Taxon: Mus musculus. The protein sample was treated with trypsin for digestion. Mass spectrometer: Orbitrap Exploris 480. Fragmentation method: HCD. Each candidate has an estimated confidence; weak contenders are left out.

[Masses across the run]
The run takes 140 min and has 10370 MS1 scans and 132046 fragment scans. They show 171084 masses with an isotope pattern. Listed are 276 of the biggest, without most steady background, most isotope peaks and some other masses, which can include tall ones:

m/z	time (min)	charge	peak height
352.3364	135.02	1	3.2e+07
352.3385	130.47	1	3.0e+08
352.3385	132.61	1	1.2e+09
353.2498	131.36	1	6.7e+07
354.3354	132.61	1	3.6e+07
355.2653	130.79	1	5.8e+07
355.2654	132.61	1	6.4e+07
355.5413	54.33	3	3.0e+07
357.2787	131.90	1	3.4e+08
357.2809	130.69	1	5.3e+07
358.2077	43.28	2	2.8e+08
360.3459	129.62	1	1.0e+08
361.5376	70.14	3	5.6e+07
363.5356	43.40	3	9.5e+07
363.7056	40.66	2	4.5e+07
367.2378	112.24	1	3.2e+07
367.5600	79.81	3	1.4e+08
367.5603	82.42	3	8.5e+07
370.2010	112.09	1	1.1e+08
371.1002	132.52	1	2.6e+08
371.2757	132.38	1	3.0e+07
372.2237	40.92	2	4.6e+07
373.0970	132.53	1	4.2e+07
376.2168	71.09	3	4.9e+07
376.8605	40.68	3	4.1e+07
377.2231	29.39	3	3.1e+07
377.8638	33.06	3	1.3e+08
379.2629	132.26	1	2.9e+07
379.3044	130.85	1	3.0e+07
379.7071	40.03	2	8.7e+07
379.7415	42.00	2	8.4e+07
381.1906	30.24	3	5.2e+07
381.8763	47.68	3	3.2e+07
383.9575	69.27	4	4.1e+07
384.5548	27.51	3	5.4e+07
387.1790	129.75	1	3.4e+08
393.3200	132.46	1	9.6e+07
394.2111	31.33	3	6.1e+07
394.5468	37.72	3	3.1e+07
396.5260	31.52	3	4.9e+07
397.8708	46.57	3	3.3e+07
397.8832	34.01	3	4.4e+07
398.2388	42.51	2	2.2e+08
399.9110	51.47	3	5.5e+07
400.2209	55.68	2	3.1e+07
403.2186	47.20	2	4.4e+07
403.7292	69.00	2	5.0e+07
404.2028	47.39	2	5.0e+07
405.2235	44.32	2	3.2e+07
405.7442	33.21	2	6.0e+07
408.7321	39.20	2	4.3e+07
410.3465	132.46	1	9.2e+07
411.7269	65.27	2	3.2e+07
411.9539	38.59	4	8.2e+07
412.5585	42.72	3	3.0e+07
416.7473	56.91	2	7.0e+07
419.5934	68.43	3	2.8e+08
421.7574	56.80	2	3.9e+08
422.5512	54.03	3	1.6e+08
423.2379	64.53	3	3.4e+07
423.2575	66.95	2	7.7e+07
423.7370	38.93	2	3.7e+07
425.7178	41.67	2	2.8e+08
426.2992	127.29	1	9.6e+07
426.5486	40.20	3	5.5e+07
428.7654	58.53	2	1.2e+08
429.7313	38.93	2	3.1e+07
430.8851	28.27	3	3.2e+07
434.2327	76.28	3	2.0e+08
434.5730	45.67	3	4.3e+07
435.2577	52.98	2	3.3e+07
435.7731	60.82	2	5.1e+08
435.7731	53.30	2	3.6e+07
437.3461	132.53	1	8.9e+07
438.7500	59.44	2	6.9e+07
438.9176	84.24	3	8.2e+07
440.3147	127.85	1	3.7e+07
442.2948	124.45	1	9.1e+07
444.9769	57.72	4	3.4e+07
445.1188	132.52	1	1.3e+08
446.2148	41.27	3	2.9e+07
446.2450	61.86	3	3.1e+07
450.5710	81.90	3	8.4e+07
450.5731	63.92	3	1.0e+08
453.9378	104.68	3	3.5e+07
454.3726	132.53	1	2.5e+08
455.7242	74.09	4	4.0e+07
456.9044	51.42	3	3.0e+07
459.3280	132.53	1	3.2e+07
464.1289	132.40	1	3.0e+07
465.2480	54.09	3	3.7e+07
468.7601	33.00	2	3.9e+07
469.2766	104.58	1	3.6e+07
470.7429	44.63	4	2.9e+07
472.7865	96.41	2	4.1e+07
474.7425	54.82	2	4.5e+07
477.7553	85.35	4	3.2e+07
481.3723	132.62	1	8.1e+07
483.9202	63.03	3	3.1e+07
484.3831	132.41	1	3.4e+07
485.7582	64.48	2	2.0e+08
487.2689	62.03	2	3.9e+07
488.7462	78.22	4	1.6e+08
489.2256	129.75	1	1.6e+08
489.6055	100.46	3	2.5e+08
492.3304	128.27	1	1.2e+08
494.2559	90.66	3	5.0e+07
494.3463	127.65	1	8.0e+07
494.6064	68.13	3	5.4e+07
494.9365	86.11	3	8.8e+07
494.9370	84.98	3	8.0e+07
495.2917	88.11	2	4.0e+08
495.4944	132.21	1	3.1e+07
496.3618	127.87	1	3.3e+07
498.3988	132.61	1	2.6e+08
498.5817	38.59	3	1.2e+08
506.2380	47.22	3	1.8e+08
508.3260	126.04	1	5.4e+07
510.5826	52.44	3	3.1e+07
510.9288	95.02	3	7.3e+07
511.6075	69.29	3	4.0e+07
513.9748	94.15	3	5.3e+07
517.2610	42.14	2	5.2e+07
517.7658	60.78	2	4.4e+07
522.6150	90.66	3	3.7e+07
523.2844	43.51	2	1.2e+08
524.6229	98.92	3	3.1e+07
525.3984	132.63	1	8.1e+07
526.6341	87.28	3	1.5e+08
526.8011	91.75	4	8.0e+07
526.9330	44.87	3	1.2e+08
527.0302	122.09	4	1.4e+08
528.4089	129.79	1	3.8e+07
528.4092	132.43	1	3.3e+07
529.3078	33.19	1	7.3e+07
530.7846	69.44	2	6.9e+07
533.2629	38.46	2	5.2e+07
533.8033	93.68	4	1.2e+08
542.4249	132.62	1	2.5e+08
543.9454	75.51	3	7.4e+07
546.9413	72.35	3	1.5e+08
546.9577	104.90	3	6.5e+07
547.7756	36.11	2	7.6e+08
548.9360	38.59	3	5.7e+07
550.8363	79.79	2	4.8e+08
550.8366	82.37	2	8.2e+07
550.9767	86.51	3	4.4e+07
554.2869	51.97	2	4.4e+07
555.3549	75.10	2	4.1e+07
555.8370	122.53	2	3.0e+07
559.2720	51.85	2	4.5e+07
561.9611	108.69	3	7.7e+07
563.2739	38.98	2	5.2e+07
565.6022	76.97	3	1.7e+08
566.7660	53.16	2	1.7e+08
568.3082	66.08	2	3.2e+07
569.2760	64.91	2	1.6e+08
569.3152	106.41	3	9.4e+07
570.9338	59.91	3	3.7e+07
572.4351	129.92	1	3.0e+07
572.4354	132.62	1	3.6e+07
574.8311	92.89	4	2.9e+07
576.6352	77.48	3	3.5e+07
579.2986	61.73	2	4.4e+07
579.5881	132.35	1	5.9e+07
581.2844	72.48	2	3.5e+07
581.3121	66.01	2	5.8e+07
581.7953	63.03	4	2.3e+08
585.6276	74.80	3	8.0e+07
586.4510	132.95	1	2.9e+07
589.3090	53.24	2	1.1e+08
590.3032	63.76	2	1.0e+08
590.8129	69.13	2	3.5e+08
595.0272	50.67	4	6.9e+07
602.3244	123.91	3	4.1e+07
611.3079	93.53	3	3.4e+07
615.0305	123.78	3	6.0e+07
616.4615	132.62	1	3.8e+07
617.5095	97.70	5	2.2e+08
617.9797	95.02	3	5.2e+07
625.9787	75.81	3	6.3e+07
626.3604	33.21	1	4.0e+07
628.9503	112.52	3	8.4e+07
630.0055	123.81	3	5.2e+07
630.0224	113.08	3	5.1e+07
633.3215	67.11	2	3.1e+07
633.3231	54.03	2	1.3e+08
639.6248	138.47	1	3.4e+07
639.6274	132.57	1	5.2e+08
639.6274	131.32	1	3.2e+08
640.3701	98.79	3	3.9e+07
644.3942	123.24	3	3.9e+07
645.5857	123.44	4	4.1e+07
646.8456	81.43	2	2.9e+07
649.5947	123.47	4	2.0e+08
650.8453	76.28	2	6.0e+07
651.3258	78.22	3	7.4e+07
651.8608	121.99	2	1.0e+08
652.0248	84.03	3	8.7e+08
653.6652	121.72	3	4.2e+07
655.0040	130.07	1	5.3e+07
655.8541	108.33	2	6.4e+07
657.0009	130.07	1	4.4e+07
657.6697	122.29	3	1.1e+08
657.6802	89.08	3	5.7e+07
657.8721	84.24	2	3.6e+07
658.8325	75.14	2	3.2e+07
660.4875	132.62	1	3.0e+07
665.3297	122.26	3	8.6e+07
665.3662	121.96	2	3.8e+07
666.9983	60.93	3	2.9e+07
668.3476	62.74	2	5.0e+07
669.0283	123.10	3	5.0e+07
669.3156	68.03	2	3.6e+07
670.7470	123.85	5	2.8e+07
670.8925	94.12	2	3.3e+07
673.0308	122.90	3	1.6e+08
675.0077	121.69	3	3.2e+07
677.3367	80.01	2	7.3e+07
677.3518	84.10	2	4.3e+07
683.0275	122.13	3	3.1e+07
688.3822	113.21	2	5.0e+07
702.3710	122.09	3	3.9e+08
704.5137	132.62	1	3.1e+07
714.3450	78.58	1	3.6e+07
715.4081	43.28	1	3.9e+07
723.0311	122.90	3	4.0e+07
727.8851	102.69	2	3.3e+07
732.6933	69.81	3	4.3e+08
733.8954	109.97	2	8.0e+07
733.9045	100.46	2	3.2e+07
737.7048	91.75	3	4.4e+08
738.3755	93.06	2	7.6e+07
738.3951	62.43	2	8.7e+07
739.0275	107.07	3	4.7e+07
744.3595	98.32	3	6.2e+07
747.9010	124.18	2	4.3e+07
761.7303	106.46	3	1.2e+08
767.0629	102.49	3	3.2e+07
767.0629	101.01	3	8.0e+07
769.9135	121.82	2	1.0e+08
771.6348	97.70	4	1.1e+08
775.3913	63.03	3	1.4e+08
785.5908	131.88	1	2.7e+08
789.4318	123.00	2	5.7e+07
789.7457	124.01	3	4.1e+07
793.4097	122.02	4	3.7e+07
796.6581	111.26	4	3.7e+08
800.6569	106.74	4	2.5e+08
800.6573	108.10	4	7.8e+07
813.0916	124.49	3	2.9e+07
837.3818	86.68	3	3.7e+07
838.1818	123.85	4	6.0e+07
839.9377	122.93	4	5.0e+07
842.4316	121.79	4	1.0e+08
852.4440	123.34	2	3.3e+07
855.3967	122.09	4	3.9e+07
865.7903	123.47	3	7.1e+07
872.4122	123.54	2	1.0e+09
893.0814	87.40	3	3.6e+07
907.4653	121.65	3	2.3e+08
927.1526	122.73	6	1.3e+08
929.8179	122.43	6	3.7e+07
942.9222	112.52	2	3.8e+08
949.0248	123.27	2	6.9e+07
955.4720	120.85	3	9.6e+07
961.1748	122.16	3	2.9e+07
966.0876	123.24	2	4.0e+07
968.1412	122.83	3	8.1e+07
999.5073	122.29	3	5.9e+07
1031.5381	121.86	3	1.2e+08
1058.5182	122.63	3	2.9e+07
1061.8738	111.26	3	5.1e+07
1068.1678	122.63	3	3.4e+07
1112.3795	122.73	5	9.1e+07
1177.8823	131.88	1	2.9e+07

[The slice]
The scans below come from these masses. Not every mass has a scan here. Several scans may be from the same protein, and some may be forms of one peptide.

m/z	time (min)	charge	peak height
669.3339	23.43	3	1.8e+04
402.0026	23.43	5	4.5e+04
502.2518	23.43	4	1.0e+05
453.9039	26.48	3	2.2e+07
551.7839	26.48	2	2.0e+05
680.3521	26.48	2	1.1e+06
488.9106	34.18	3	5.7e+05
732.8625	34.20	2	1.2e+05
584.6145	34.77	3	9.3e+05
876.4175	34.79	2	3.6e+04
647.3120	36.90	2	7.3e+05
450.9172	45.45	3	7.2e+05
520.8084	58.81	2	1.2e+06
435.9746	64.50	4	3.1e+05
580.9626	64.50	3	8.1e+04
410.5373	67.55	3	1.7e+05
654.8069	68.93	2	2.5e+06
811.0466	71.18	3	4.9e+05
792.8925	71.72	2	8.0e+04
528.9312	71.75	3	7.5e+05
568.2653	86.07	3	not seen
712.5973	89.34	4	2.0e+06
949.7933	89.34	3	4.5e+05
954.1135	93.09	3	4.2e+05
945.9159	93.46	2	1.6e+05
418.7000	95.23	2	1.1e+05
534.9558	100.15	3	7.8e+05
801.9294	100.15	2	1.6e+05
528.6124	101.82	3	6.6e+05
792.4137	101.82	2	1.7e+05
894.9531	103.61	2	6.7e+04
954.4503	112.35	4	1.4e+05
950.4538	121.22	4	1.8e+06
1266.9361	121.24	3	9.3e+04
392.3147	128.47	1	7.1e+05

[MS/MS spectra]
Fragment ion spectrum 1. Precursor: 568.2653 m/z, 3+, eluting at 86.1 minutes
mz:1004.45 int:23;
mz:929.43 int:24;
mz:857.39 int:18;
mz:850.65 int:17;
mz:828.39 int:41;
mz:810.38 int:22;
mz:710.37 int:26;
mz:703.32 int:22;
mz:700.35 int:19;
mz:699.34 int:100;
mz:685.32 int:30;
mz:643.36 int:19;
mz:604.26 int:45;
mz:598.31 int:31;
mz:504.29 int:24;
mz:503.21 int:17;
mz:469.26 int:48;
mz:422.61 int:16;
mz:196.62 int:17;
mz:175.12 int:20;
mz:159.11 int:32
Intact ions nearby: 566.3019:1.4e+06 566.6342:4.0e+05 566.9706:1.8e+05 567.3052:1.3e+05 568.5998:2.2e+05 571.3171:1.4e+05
Marked peaks: {"y1+": 175.12, "y3+": 469.26, "y4+": 598.31, "y5+": 699.34, "y6+": 828.39, "y7+": 929.43, "b4+": 503.21, "b5+": 604.26, "b6+": 703.32, "b9+": 1004.45, "y6-H2O+": 810.38, "b6-H2O+": 685.32, "b7-CH4SO+": 710.37, "b8-H2O+": 857.39}
Candidate sequences:
1) M[Oxidation]FHATVATETEFFR | 99%
From: Interferon-activable protein 204 (Ifi204, P0DOV2) (or a close relative)

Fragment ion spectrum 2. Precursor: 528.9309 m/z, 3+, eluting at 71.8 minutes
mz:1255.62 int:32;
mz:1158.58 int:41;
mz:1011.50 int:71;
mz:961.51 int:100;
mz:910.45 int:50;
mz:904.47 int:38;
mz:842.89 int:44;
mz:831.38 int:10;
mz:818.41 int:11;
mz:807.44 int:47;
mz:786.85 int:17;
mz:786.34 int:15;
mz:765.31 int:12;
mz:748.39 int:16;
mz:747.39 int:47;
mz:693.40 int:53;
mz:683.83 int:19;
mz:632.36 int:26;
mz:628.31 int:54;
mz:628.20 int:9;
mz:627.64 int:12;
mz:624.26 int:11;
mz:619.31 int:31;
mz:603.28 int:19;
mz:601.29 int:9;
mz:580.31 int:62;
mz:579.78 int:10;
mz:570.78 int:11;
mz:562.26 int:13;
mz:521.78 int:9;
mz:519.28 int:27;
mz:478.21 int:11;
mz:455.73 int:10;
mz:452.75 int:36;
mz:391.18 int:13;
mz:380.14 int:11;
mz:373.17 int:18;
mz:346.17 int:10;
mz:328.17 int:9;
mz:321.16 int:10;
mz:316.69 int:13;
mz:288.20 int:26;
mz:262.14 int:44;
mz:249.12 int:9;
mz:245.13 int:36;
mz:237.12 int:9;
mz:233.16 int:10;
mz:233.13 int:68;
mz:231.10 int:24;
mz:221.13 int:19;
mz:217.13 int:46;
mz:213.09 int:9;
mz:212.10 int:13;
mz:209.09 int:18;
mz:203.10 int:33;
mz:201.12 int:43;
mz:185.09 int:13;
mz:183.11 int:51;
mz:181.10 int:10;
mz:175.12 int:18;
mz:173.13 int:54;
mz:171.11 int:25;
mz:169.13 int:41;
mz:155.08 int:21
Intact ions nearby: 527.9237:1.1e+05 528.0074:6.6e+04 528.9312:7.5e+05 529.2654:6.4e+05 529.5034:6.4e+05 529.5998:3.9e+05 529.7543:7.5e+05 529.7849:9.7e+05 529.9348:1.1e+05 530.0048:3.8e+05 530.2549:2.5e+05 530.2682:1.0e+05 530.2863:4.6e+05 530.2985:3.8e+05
Marked peaks: {"y2+": 262.14, "y3+": 391.18, "y4+": 519.28, "y5+": 632.36, "y5++": 316.69, "y6+": 747.39, "y7+": 910.45, "y7++": 455.73, "y8+": 1011.50, "y9+": 1158.58, "y9++": 579.78, "y10+": 1255.62, "y10++": 628.31, "b2+": 201.12, "y3-H2O+": 373.17, "y9-H2O++": 570.78, "y10-H2O++": 619.31, "y11-H2O++": 683.83, "b2-H2O+": 183.11, "a2+": 173.13, "TYD internal": 380.14, "PFTYD internal": 624.26}
Candidate sequences:
1) VTEPFTYDLKEDK | 99%
From: Interferon-activable protein 204 (Ifi204, P0DOV2)

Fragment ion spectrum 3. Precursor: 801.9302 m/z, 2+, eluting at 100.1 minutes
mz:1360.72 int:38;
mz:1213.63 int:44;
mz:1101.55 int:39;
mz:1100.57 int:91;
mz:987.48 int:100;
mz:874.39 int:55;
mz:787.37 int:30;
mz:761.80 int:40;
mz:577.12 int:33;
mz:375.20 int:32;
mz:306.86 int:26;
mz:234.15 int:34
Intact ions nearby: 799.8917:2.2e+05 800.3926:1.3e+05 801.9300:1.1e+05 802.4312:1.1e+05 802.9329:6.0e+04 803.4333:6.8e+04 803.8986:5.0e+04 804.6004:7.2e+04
Marked peaks: {"y2+": 234.15, "y6+": 787.37, "y7+": 874.39, "y8+": 987.48, "y9+": 1100.57, "y11+": 1360.72, "NFI internal": 375.20}
Candidate sequences:
1) KNFIIISNYFESK | 99%
From: Interferon-activable protein 204 (Ifi204, P0DOV2) (or a close relative)

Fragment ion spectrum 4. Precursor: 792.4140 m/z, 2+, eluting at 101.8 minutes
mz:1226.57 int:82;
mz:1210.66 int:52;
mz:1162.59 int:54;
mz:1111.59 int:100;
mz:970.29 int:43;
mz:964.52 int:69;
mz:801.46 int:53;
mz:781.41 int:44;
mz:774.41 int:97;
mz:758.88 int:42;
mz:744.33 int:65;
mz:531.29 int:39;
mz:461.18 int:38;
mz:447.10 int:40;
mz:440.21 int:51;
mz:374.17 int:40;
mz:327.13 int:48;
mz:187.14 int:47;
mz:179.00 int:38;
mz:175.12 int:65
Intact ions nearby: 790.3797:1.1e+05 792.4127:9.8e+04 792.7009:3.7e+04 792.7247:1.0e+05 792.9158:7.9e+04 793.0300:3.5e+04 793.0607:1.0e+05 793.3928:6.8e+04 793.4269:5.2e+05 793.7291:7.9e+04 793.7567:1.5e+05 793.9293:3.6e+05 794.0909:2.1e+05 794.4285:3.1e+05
Marked peaks: {"y7+": 801.46, "y8+": 964.52, "y9+": 1111.59, "y10+": 1210.66, "b5+": 374.17}
Candidate sequences:
1) GTSGAVFYGVFTLHK | 90%
From: Interferon-activable protein 204 (Ifi204, P0DOV2) (or a close relative)

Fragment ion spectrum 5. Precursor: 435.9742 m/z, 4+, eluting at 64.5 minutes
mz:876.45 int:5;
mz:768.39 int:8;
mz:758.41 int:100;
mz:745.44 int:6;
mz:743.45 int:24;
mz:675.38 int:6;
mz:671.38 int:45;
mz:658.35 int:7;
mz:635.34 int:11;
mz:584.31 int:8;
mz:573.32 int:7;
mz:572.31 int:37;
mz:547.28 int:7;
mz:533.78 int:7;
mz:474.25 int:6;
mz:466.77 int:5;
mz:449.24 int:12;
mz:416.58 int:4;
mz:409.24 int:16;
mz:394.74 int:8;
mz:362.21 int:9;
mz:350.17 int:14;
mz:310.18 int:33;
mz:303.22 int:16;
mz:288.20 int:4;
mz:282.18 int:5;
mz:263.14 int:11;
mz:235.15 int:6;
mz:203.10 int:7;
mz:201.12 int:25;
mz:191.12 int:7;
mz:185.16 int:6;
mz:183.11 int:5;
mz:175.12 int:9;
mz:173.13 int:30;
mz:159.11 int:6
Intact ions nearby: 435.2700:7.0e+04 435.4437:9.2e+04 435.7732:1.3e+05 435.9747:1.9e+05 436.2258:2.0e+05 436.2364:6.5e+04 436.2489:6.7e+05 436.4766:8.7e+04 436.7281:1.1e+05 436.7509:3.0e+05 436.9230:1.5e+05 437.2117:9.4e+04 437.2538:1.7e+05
Compared with scan 2, this peptide measures about 156.10 Da heavier. The peaks in common include that scan's b2+. Shifted by that mass, divided by the ion's charge: scan 2's y3+ to 547.28 (y4+ here), y4+ to 675.38 (y5+ here), y5++ to 394.74 (y6++ here), y7++ to 533.78 (y8++ here).
Marked peaks: {"y1+": 175.12, "y2+": 303.22, "y4+": 547.28, "y5+": 675.38, "y6++": 394.74, "y8++": 533.78, "y9++": 584.31, "b2+": 201.12, "y5-NH3+": 658.35, "b2-H2O+": 183.11, "a2+": 173.13}
Candidate sequences:
1) VTEPFTYDLKEDKR | 99%
From: Interferon-activable protein 204 (Ifi204, P0DOV2)

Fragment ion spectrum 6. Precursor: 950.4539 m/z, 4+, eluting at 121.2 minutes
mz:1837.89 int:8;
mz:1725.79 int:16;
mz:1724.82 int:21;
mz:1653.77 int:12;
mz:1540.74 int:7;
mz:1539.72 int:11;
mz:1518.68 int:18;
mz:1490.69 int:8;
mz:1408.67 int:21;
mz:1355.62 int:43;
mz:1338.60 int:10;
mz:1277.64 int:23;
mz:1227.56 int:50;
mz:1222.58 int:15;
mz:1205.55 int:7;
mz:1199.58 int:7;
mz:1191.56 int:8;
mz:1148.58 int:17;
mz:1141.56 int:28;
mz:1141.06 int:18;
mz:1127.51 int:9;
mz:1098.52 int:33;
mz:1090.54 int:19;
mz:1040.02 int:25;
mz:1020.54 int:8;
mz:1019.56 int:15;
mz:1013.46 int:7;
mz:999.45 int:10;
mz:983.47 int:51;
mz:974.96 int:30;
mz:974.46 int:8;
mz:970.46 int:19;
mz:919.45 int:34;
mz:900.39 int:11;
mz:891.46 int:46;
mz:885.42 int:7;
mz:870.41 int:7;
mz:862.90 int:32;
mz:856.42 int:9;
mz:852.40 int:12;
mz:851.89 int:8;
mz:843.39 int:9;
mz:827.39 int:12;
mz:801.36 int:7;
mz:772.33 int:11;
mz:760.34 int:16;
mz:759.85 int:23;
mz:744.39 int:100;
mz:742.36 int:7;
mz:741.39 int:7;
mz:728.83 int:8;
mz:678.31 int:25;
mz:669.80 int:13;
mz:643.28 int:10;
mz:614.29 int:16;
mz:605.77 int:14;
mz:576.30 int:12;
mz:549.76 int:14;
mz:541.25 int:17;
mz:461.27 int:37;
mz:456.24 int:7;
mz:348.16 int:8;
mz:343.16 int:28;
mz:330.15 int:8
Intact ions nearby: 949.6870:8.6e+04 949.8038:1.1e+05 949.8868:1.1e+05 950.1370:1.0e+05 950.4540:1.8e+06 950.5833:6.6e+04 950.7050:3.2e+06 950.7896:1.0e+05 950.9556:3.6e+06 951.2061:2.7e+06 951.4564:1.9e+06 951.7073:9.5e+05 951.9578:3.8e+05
Marked peaks: {"y5+": 461.27, "y6+": 576.30, "y8+": 744.39, "y9+": 891.46, "y10+": 1019.56, "y11+": 1148.58, "y12+": 1277.64, "y13+": 1408.67, "y14+": 1539.72, "y15+": 1653.77, "y15++": 827.39, "y16+": 1724.82, "y16++": 862.90, "y17+": 1837.89, "y17++": 919.45, "y18++": 983.47, "y19++": 1040.02, "y20++": 1090.54, "y21++": 1141.06, "y22++": 1222.58, "b3+": 343.16, "b4+": 456.24, "b6+": 741.39, "b7+": 856.42, "b8+": 970.46, "b9+": 1098.52, "b9++": 549.76, "b10+": 1227.56, "b10++": 614.29, "b11+": 1355.62, "b11++": 678.31, "b12+": 1518.68, "b12++": 759.85, "y18-H2O++": 974.46, "y18-NH3++": 974.96, "b9-NH3++": 541.25, "b10-NH3++": 605.77, "b11-NH3+": 1338.60, "b11-NH3++": 669.80, "b13-H2O++": 801.36, "b14-H2O++": 851.89, "a12+": 1490.69, "y21++ isotope": 1141.56}
Candidate sequences:
1) DLNLERDNQEQYTTIQIANMMEEKFPADSGLGK | 99%
From: Interferon-activable protein 204 (Ifi204, P0DOV2) (or a close relative)

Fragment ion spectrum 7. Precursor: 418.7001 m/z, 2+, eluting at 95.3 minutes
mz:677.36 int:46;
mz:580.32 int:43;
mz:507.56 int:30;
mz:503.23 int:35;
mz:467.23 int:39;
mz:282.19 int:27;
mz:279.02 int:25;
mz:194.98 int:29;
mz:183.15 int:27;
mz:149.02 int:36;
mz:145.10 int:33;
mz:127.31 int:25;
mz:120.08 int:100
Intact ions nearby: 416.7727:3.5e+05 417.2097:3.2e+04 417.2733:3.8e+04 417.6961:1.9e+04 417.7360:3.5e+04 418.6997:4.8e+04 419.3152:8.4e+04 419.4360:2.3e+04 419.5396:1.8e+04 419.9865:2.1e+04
Marked peaks: {"b5+": 503.23, "F immonium": 120.08}
Candidate sequences:
1) SPFGNPFA | 60%
From: Disabled homolog 2 (Dab2, P98078), if the peptide is right

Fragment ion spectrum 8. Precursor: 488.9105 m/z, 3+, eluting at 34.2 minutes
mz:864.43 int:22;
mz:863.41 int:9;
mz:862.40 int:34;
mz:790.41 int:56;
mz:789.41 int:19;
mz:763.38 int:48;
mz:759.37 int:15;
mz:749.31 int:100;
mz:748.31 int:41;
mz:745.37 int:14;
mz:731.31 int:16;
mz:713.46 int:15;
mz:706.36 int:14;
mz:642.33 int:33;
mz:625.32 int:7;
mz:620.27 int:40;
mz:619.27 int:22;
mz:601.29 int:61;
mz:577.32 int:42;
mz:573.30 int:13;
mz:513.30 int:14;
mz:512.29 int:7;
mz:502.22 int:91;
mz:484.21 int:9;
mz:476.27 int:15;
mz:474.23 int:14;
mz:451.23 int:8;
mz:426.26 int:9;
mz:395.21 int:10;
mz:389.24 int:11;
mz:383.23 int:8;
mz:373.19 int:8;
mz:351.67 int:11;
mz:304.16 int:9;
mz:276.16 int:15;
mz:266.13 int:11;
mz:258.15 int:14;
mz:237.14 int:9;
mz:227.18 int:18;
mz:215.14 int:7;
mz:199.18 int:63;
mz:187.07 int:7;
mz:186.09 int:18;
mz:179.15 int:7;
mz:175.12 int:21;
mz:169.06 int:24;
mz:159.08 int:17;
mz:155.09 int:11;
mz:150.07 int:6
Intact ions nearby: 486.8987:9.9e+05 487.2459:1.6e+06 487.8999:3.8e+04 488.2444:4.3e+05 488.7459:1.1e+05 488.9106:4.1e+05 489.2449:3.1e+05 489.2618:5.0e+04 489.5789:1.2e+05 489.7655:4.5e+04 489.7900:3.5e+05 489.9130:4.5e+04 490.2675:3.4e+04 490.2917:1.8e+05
Marked peaks: {"y2+": 276.16, "y3+": 389.24, "y4+": 476.27, "y5+": 577.32, "y6+": 706.36, "y7+": 763.38, "y8+": 864.43, "b3+": 373.19, "b4+": 502.22, "b5+": 601.29, "b6++": 351.67, "b7+": 759.37, "y2-H2O+": 258.15, "y7-H2O+": 745.37, "b4-H2O+": 484.21, "a4+": 474.23, "a5+": 573.30}
Candidate sequences:
1) ERSEVTGETSLEK | 99%
From: Interferon-activable protein 204 (Ifi204, P0DOV2) (or a close relative)

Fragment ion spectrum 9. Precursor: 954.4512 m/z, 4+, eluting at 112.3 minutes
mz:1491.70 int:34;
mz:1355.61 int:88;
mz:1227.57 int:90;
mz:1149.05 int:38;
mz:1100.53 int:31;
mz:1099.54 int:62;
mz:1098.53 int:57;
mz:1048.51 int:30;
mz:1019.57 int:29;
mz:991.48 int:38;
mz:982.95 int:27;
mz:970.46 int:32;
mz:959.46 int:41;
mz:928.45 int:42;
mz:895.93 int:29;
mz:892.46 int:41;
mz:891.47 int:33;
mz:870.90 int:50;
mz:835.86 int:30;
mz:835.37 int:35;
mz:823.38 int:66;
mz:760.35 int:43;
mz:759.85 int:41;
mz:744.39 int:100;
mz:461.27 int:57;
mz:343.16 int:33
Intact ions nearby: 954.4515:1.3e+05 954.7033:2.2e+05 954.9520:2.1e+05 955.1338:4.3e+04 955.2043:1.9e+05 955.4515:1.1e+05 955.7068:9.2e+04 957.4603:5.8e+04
Marked peaks: {"y5+": 461.27, "y8+": 744.39, "y9+": 891.47, "y10+": 1019.57, "y15++": 835.37, "y16++": 870.90, "y18++": 991.48, "y21++": 1149.05, "b3+": 343.16, "b8+": 970.46, "b9+": 1098.53, "b10+": 1227.57, "b11+": 1355.61, "b12++": 759.85, "y18-NH3++": 982.95, "b12++ isotope": 760.35, "b9+ isotope": 1099.54}
Candidate sequences:
1) DLNLERDNQEQYTTIQIANMM[Oxidation]EEKFPADSGLGK | 45%
2) DLNLERDNQEQYTTIQIANM[Oxidation]MEEKFPADSGLGK | 45%
From: Interferon-activable protein 204 (Ifi204, P0DOV2) (or a close relative)

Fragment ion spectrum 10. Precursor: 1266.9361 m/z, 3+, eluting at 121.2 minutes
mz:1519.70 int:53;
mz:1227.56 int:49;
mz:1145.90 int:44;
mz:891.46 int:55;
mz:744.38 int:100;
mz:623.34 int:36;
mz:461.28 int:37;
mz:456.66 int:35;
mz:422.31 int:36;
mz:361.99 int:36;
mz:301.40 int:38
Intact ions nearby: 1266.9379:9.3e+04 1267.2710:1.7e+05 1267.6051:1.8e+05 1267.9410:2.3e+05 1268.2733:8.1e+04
Same neutral mass as scan 6, at another charge and at about the same time. Recurring here: scan 6's b10+, y5+, y8+ and y9+.
Marked peaks: {"y5+": 461.28, "y8+": 744.38, "y9+": 891.46, "b10+": 1227.56, "b25-NH3++": 1519.70}
Candidate sequences:
1) DLNLERDNQEQYTTIQIANMMEEKFPADSGLGK | 60%
From: Interferon-activable protein 204 (Ifi204, P0DOV2) (or a close relative), if the peptide is right

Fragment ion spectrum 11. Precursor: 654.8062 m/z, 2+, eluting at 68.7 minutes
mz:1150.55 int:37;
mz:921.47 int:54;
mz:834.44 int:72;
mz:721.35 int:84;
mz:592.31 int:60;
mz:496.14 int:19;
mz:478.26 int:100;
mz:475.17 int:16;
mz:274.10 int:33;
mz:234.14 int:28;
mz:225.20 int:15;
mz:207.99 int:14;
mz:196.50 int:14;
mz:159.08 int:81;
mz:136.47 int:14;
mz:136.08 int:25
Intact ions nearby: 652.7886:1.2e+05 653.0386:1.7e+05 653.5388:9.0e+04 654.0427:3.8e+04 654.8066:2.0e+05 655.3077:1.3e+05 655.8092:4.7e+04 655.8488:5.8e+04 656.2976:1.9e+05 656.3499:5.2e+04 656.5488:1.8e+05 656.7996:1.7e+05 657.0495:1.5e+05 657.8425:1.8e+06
Marked peaks: {"y2+": 234.14, "y4+": 478.26, "y5+": 592.31, "y6+": 721.35, "y7+": 834.44, "y8+": 921.47, "y10+": 1150.55, "b2+": 159.08, "b3+": 274.10, "b5+": 475.17}
Candidate sequences:
1) SADNSLENPFSK | 99%
From: Disabled homolog 2 (Dab2, P98078)

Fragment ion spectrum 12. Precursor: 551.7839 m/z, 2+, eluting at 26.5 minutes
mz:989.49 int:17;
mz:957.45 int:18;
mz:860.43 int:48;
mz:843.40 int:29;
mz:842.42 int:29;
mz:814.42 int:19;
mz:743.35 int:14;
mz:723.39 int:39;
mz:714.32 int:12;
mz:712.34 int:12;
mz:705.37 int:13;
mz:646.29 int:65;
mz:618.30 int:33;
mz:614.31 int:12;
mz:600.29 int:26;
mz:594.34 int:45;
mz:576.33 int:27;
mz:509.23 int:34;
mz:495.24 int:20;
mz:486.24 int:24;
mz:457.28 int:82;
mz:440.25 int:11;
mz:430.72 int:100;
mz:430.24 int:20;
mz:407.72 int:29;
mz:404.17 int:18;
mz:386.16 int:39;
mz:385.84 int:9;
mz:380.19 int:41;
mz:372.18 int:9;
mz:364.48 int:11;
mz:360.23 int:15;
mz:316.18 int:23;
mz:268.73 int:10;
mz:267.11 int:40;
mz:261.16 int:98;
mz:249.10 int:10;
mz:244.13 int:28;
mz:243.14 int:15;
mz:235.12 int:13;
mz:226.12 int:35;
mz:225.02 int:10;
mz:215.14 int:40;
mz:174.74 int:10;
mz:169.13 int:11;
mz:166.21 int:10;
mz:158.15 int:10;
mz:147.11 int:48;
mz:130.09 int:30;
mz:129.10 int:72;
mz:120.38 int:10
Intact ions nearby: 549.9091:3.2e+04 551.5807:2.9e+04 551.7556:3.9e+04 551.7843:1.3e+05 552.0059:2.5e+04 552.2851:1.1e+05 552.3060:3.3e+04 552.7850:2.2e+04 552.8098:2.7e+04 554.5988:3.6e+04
Marked peaks: {"y1+": 147.11, "y2+": 261.16, "y3+": 360.23, "y4+": 457.28, "y5+": 594.34, "y6+": 723.39, "y7+": 860.43, "y7++": 430.72, "y8+": 989.49, "y8++": 495.24, "b2+": 243.14, "b3+": 380.19, "b4+": 509.23, "b5+": 646.29, "b6+": 743.35, "b6++": 372.18, "b7+": 842.42, "y1-H2O+": 129.10, "y1-NH3+": 130.09, "y2-NH3+": 244.13, "y4-NH3+": 440.25, "y6-H2O+": 705.37, "y7-NH3+": 843.40, "y8-H2O++": 486.24, "a2+": 215.14, "a5+": 618.30, "HP internal": 235.12, "EH-H2O internal": 249.10, "EH internal": 267.11, "HEH-H2O internal": 386.16, "HEH internal": 404.17}
Candidate sequences:
1) IEHEHPVNK | 99%
From: Disabled homolog 2 (Dab2, P98078)

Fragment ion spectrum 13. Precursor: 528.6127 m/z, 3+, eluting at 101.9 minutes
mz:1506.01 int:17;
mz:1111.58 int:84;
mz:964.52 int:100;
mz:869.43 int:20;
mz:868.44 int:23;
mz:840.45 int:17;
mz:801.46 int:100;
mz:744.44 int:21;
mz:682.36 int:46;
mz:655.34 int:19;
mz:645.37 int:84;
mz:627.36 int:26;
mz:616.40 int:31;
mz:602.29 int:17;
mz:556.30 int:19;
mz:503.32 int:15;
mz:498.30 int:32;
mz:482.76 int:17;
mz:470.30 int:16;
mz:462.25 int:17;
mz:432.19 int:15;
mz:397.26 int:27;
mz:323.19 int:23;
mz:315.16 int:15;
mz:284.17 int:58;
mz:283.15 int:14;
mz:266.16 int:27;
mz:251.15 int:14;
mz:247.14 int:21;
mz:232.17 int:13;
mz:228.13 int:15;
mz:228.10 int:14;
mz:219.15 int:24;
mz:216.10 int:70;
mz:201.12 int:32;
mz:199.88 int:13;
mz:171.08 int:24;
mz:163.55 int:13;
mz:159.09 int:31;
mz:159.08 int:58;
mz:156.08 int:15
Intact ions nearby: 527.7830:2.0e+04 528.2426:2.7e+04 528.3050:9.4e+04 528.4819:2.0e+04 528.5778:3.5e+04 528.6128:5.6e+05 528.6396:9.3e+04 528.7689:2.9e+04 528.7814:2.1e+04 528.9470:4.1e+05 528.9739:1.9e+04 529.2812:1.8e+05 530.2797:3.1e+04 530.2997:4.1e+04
The same neutral mass as scan 4, in a different charge state and at about the same time. Shared peaks include scan 4's y7+, y8+ and y9+.
Marked peaks: {"y2+": 284.17, "y3+": 397.26, "y4+": 498.30, "y5+": 645.37, "y5++": 323.19, "y6+": 744.44, "y7+": 801.46, "y8+": 964.52, "y8++": 482.76, "y9+": 1111.58, "y9++": 556.30, "b2+": 159.08, "y2-H2O+": 266.16, "y5-H2O+": 627.36, "b3-H2O+": 228.10, "b7-H2O+": 602.29, "SGA internal": 216.10, "VF-CO internal": 219.15, "GAV internal": 228.13, "VF internal": 247.14, "LH internal": 251.15, "SGAV internal": 315.16}
Candidate sequences:
1) GTSGAVFYGVFTLHK | 99%
From: Interferon-activable protein 204 (Ifi204, P0DOV2) (or a close relative)

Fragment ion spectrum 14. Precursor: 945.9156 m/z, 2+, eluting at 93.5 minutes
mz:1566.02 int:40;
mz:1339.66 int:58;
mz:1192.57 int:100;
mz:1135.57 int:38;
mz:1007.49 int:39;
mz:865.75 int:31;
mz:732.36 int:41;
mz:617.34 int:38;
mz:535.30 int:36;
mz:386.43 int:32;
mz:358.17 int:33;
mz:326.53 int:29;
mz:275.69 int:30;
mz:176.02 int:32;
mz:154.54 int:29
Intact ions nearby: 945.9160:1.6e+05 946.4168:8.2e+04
Marked peaks: {"y5+": 617.34, "y6+": 732.36, "y8+": 1007.49, "y9+": 1135.57, "y10+": 1192.57, "y11+": 1339.66}
Candidate sequences:
1) GDTDYFGQQFDQLSNR | 90%
From: Disabled homolog 2 (Dab2, P98078)

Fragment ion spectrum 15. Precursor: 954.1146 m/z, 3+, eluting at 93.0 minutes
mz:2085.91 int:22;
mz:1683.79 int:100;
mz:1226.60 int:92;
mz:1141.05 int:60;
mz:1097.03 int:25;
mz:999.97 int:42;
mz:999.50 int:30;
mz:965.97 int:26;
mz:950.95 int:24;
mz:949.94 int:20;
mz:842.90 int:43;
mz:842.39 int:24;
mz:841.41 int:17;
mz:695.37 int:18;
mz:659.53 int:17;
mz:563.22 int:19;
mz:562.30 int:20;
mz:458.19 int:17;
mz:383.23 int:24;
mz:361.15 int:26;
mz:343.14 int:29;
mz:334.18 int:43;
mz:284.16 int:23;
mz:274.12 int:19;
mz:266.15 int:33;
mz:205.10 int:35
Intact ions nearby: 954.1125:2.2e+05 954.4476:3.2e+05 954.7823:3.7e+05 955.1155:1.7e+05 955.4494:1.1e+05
Marked peaks: {"y3+": 334.18, "y11+": 1226.60, "y16+": 1683.79, "y16++": 842.39, "y18++": 949.94, "y19++": 999.50, "y22++": 1141.05, "b2+": 205.10, "b3-H2O+": 274.12, "b4-H2O+": 361.15, "b6-NH3+": 563.22, "PSV-H2O internal": 266.15, "PSV internal": 284.16, "PSVV internal": 383.23, "y16++ isotope": 842.90}
Candidate sequences:
1) GFSSSNPSVVSQPASSDPHRSPFGNPFA | 90%
From: Disabled homolog 2 (Dab2, P98078)

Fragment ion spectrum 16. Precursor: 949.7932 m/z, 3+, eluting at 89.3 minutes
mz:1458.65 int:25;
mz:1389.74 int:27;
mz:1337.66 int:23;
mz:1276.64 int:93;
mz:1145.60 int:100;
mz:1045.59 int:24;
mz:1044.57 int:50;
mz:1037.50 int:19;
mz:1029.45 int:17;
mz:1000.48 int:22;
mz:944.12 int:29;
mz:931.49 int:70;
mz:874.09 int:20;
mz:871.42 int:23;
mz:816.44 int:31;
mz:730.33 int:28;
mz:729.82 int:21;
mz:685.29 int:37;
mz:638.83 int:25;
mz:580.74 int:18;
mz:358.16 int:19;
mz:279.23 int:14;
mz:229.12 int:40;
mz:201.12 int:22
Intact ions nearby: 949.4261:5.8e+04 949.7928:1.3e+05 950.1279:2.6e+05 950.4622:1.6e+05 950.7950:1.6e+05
Marked peaks: {"y7+": 816.44, "y8+": 931.49, "y9+": 1044.57, "y10+": 1145.60, "y11+": 1276.64, "y11++": 638.83, "y12+": 1389.74, "b2+": 229.12, "b3+": 358.16, "b8+": 871.42, "b14+": 1458.65, "b14++": 729.82, "b13-H2O++": 685.29, "a2+": 201.12, "parent-NH3+++": 944.12, "b14++ isotope": 730.33}
Candidate sequences:
1) VEEANKAEENGSEALMTLDDQANKLK | 90%
From: Disabled homolog 2 (Dab2, P98078)

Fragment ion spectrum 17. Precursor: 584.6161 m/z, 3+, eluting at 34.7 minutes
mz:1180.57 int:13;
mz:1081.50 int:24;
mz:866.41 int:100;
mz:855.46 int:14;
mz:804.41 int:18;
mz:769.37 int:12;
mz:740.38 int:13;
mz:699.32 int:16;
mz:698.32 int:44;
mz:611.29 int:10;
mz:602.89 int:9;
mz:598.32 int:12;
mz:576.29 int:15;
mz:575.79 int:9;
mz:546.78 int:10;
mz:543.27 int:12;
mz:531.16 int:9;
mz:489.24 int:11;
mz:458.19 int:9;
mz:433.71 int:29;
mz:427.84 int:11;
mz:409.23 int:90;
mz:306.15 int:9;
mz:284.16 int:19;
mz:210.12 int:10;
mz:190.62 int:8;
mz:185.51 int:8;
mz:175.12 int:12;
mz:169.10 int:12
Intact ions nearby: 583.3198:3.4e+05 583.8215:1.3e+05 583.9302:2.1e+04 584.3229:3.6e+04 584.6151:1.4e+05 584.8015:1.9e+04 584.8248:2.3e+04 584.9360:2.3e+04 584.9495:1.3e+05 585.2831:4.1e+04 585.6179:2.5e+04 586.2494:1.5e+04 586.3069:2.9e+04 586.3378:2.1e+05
Marked peaks: {"y1+": 175.12, "y3+": 409.23, "y5+": 611.29, "y6+": 698.32, "y8+": 866.41, "y8++": 433.71, "y10+": 1081.50, "y11+": 1180.57, "PA internal": 169.10, "PSV internal": 284.16, "PASSD internal": 458.19, "PSVVSQ internal": 598.32}
Candidate sequences:
1) SSNPSVVSQPASSDPHR | 99%
From: Disabled homolog 2 (Dab2, P98078)

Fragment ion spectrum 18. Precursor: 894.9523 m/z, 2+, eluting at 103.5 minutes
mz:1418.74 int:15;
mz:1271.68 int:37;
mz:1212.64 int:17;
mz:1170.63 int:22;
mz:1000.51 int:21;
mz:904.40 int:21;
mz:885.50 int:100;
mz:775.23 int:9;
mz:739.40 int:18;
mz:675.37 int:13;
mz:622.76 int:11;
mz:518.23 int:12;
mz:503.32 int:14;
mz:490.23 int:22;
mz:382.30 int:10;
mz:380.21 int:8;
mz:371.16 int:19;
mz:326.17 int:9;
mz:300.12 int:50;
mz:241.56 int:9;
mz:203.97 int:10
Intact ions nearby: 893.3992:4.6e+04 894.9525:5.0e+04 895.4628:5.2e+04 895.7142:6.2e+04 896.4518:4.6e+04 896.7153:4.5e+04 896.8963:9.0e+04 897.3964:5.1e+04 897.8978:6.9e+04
Marked peaks: {"y4+": 503.32, "y6+": 675.37, "y8+": 885.50, "y9+": 1000.51, "y11+": 1170.63, "y12+": 1271.68, "y13+": 1418.74, "b3+": 300.12, "b4+": 371.16, "b5+": 518.23, "b9+": 904.40, "a5+": 490.23}
Candidate sequences:
1) PSDAFTGLDPLGDKEVK | 99%
From: Disabled homolog 2 (Dab2, P98078)

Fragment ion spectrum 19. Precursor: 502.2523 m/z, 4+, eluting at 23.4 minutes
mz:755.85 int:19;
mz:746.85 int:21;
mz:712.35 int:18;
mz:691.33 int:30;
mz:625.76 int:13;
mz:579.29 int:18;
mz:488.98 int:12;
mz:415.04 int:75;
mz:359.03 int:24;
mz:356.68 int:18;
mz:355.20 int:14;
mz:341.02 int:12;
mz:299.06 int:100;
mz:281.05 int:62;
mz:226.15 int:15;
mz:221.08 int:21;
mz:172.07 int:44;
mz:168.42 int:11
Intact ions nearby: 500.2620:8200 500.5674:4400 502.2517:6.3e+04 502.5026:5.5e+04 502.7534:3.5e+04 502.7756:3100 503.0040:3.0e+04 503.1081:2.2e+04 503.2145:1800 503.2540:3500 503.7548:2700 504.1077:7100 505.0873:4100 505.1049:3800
Marked peaks: {"y6+": 712.35, "y6++": 356.68, "y12++": 691.33, "y13++": 755.85, "y15+++": 579.29, "b2+": 172.07, "y2-H2O+": 226.15, "y13-H2O++": 746.85, "PKE internal": 355.20}
Candidate sequences:
1) GNVPKEPAKEEDHHHGPK | 90%
From: Interferon-activable protein 204 (Ifi204, P0DOV2)

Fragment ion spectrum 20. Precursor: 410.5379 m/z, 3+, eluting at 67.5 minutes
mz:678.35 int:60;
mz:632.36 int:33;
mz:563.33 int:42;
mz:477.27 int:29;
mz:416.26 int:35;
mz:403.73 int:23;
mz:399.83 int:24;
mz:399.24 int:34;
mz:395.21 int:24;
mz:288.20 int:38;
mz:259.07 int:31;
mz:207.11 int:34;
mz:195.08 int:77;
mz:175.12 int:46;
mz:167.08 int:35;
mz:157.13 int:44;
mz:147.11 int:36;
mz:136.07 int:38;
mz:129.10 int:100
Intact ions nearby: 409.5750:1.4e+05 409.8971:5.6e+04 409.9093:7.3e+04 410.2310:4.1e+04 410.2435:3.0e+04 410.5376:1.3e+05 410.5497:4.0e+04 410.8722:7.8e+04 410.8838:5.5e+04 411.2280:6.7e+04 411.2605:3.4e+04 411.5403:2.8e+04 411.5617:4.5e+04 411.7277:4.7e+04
Marked peaks: {"y1+": 175.12, "y2+": 288.20, "y3+": 416.26, "y4+": 563.33, "y5+": 678.35, "y6++": 403.73, "y7++": 477.27, "y3-NH3+": 399.24, "y6-NH3++": 395.21, "b2-H2O+": 259.07}
Candidate sequences:
1) EM[Oxidation]FKDFQLR | 99%
From: Disabled homolog 2 (Dab2, P98078)

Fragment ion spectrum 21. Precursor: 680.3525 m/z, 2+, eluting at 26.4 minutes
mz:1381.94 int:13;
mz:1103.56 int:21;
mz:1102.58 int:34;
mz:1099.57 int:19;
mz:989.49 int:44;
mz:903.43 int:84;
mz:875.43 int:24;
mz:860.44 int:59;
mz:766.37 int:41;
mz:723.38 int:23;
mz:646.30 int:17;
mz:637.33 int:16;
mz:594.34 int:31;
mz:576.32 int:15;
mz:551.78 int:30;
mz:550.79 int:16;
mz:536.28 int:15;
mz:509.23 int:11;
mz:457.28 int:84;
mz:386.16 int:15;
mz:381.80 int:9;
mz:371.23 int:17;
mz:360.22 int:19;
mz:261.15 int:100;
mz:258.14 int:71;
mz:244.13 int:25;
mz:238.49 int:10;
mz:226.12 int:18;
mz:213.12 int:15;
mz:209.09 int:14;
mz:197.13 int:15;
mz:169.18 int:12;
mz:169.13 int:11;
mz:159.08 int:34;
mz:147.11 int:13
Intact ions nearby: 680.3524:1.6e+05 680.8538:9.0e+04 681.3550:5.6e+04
Against scan 12, this peptide measures about 257.14 Da heavier. The two peak together, so the shorter may have broken off the longer in the ion source. Shared peaks include that scan's y1+, y2+, y3+, y4+, y5+, y6+, y7+ and y8+. Moved by the same mass: that scan's b3+ to 637.33 (b6+ here), b4+ to 766.37 (b7+ here), b5+ to 903.43 (b8+ here), b7+ to 1099.57 (b10+ here).
Marked peaks: {"y1+": 147.11, "y2+": 261.15, "y3+": 360.22, "y4+": 457.28, "y5+": 594.34, "y6+": 723.38, "y7+": 860.44, "y8+": 989.49, "y9+": 1102.58, "y9++": 551.78, "b2+": 159.08, "b3+": 258.14, "b4+": 371.23, "b6+": 637.33, "b7+": 766.37, "b8+": 903.43, "b10+": 1099.57, "y2-NH3+": 244.13, "a8+": 875.43, "PV-CO internal": 169.13, "PV internal": 197.13}
Candidate sequences:
1) TGVIEHEHPVNK | 99%
From: Disabled homolog 2 (Dab2, P98078)

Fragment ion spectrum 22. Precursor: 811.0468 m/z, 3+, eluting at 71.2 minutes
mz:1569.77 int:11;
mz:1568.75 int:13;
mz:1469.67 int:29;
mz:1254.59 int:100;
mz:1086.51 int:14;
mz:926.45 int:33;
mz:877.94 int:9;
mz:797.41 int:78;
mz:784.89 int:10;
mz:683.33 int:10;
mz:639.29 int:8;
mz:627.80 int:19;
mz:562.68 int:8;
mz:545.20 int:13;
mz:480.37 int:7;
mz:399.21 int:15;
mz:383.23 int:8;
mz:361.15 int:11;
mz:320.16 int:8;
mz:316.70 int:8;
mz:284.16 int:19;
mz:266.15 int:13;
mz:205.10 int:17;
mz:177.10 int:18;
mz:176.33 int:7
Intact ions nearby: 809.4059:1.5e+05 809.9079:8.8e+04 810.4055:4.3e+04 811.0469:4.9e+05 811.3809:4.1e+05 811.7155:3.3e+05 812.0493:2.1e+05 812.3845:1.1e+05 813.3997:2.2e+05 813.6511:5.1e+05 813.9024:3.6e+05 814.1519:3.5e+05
Against scan 15, this peptide measures about 429.20 Da lighter. Recurring here: scan 15's b2+. Moved by the same mass, divided by the ion's charge: that scan's y11+ to 797.41 (y7+ here), y16+ to 1254.59 (y12+ here), y16++ to 627.80 (y12++ here), y19++ to 784.89 (y15++ here), y22++ to 926.45 (y18++ here).
Marked peaks: {"y3+": 320.16, "y7+": 797.41, "y7++": 399.21, "y10+": 1086.51, "y12+": 1254.59, "y12++": 627.80, "y14+": 1469.67, "y15+": 1568.75, "y15++": 784.89, "y18++": 926.45, "b2+": 205.10, "y6-NH3+": 683.33, "b4-H2O+": 361.15, "a2+": 177.10, "PSV-H2O internal": 266.15, "PSV internal": 284.16, "PSVV internal": 383.23}
Candidate sequences:
1) GFSSSNPSVVSQPASSDPHRSPFG | 90%
From: Disabled homolog 2 (Dab2, P98078)

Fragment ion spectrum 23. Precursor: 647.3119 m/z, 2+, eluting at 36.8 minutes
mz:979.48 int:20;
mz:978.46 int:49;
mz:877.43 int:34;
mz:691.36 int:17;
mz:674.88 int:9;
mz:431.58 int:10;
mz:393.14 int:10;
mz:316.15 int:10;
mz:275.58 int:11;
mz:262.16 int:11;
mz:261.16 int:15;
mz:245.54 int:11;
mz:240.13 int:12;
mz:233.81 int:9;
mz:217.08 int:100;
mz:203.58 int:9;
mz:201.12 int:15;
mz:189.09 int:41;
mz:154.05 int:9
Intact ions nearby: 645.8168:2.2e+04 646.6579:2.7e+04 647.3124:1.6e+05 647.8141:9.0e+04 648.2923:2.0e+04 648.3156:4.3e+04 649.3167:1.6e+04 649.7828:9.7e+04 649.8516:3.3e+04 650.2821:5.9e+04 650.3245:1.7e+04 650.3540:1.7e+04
Marked peaks: {"y2+": 261.16, "y6+": 691.36, "y8+": 877.43, "y9+": 978.46, "b2+": 217.08, "b3+": 316.15, "a2+": 189.09, "VT internal": 201.12}
Candidate sequences:
1) SEVTGETSLEKN | 90%
From: Interferon-activable protein 204 (Ifi204, P0DOV2) (or a close relative)

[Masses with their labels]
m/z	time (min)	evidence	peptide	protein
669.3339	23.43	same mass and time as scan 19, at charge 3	GNVPKEPAKEEDHHHGPK	Ifi204
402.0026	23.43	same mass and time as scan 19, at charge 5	GNVPKEPAKEEDHHHGPK	Ifi204
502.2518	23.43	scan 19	GNVPKEPAKEEDHHHGPK	Ifi204
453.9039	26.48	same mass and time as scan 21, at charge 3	TGVIEHEHPVNK	Dab2
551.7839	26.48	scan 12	IEHEHPVNK	Dab2
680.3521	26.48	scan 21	TGVIEHEHPVNK	Dab2
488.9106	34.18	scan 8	ERSEVTGETSLEK	Ifi204 (or a close relative)
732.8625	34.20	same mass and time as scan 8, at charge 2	ERSEVTGETSLEK	Ifi204 (or a close relative)
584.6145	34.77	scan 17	SSNPSVVSQPASSDPHR	Dab2
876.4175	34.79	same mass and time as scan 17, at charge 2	SSNPSVVSQPASSDPHR	Dab2
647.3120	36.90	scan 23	SEVTGETSLEKN	Ifi204 (or a close relative)
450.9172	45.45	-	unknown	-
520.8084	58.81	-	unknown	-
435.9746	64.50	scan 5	VTEPFTYDLKEDKR	Ifi204
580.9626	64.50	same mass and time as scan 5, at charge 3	VTEPFTYDLKEDKR	Ifi204
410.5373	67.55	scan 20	EM[Oxidation]FKDFQLR	Dab2
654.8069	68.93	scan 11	SADNSLENPFSK	Dab2
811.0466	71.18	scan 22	GFSSSNPSVVSQPASSDPHRSPFG	Dab2
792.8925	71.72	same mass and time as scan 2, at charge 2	VTEPFTYDLKEDK	Ifi204
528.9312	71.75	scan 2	VTEPFTYDLKEDK	Ifi204
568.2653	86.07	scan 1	M[Oxidation]FHATVATETEFFR	Ifi204 (or a close relative)
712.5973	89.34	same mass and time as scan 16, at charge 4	VEEANKAEENGSEALMTLDDQANKLK	Dab2
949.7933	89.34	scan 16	VEEANKAEENGSEALMTLDDQANKLK	Dab2
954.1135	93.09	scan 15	GFSSSNPSVVSQPASSDPHRSPFGNPFA	Dab2
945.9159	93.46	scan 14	GDTDYFGQQFDQLSNR	Dab2
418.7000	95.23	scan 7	SPFGNPFA (uncertain)	Dab2, if the peptide is right
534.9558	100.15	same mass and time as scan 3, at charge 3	KNFIIISNYFESK	Ifi204 (or a close relative)
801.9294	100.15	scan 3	KNFIIISNYFESK	Ifi204 (or a close relative)
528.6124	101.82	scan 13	GTSGAVFYGVFTLHK	Ifi204 (or a close relative)
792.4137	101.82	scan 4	GTSGAVFYGVFTLHK	Ifi204 (or a close relative)
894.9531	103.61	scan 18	PSDAFTGLDPLGDKEVK	Dab2
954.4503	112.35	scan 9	DLNLERDNQEQYTTIQIANMM[Oxidation]EEKFPADSGLGK (site uncertain)	Ifi204 (or a close relative)
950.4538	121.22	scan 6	DLNLERDNQEQYTTIQIANMMEEKFPADSGLGK	Ifi204 (or a close relative)
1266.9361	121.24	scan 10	DLNLERDNQEQYTTIQIANMMEEKFPADSGLGK (uncertain)	Ifi204 (or a close relative), if the peptide is right
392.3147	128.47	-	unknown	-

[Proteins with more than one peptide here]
- Scans 1, 2, 3, 4, 5, 6, 8, 9, 13, 19 and 23: 9 peptides of Interferon-activable protein 204 (Ifi204, P0DOV2). These scans cover residues 32-64, 85-98, 280-292, 334-348, 416-433 and 440-467 of its 619 residues. 6 of the peptides could also come from a close relative. Scan 10 may belong here too.
- Scans 11, 12, 14, 15, 16, 17, 18, 20, 21 and 22: 10 peptides of Disabled homolog 2 (Dab2, P98078). These scans cover residues 109-120, 182-207, 338-353, 631-647, 651-659 and 727-766 of its 766 residues. Scan 7 may belong here too.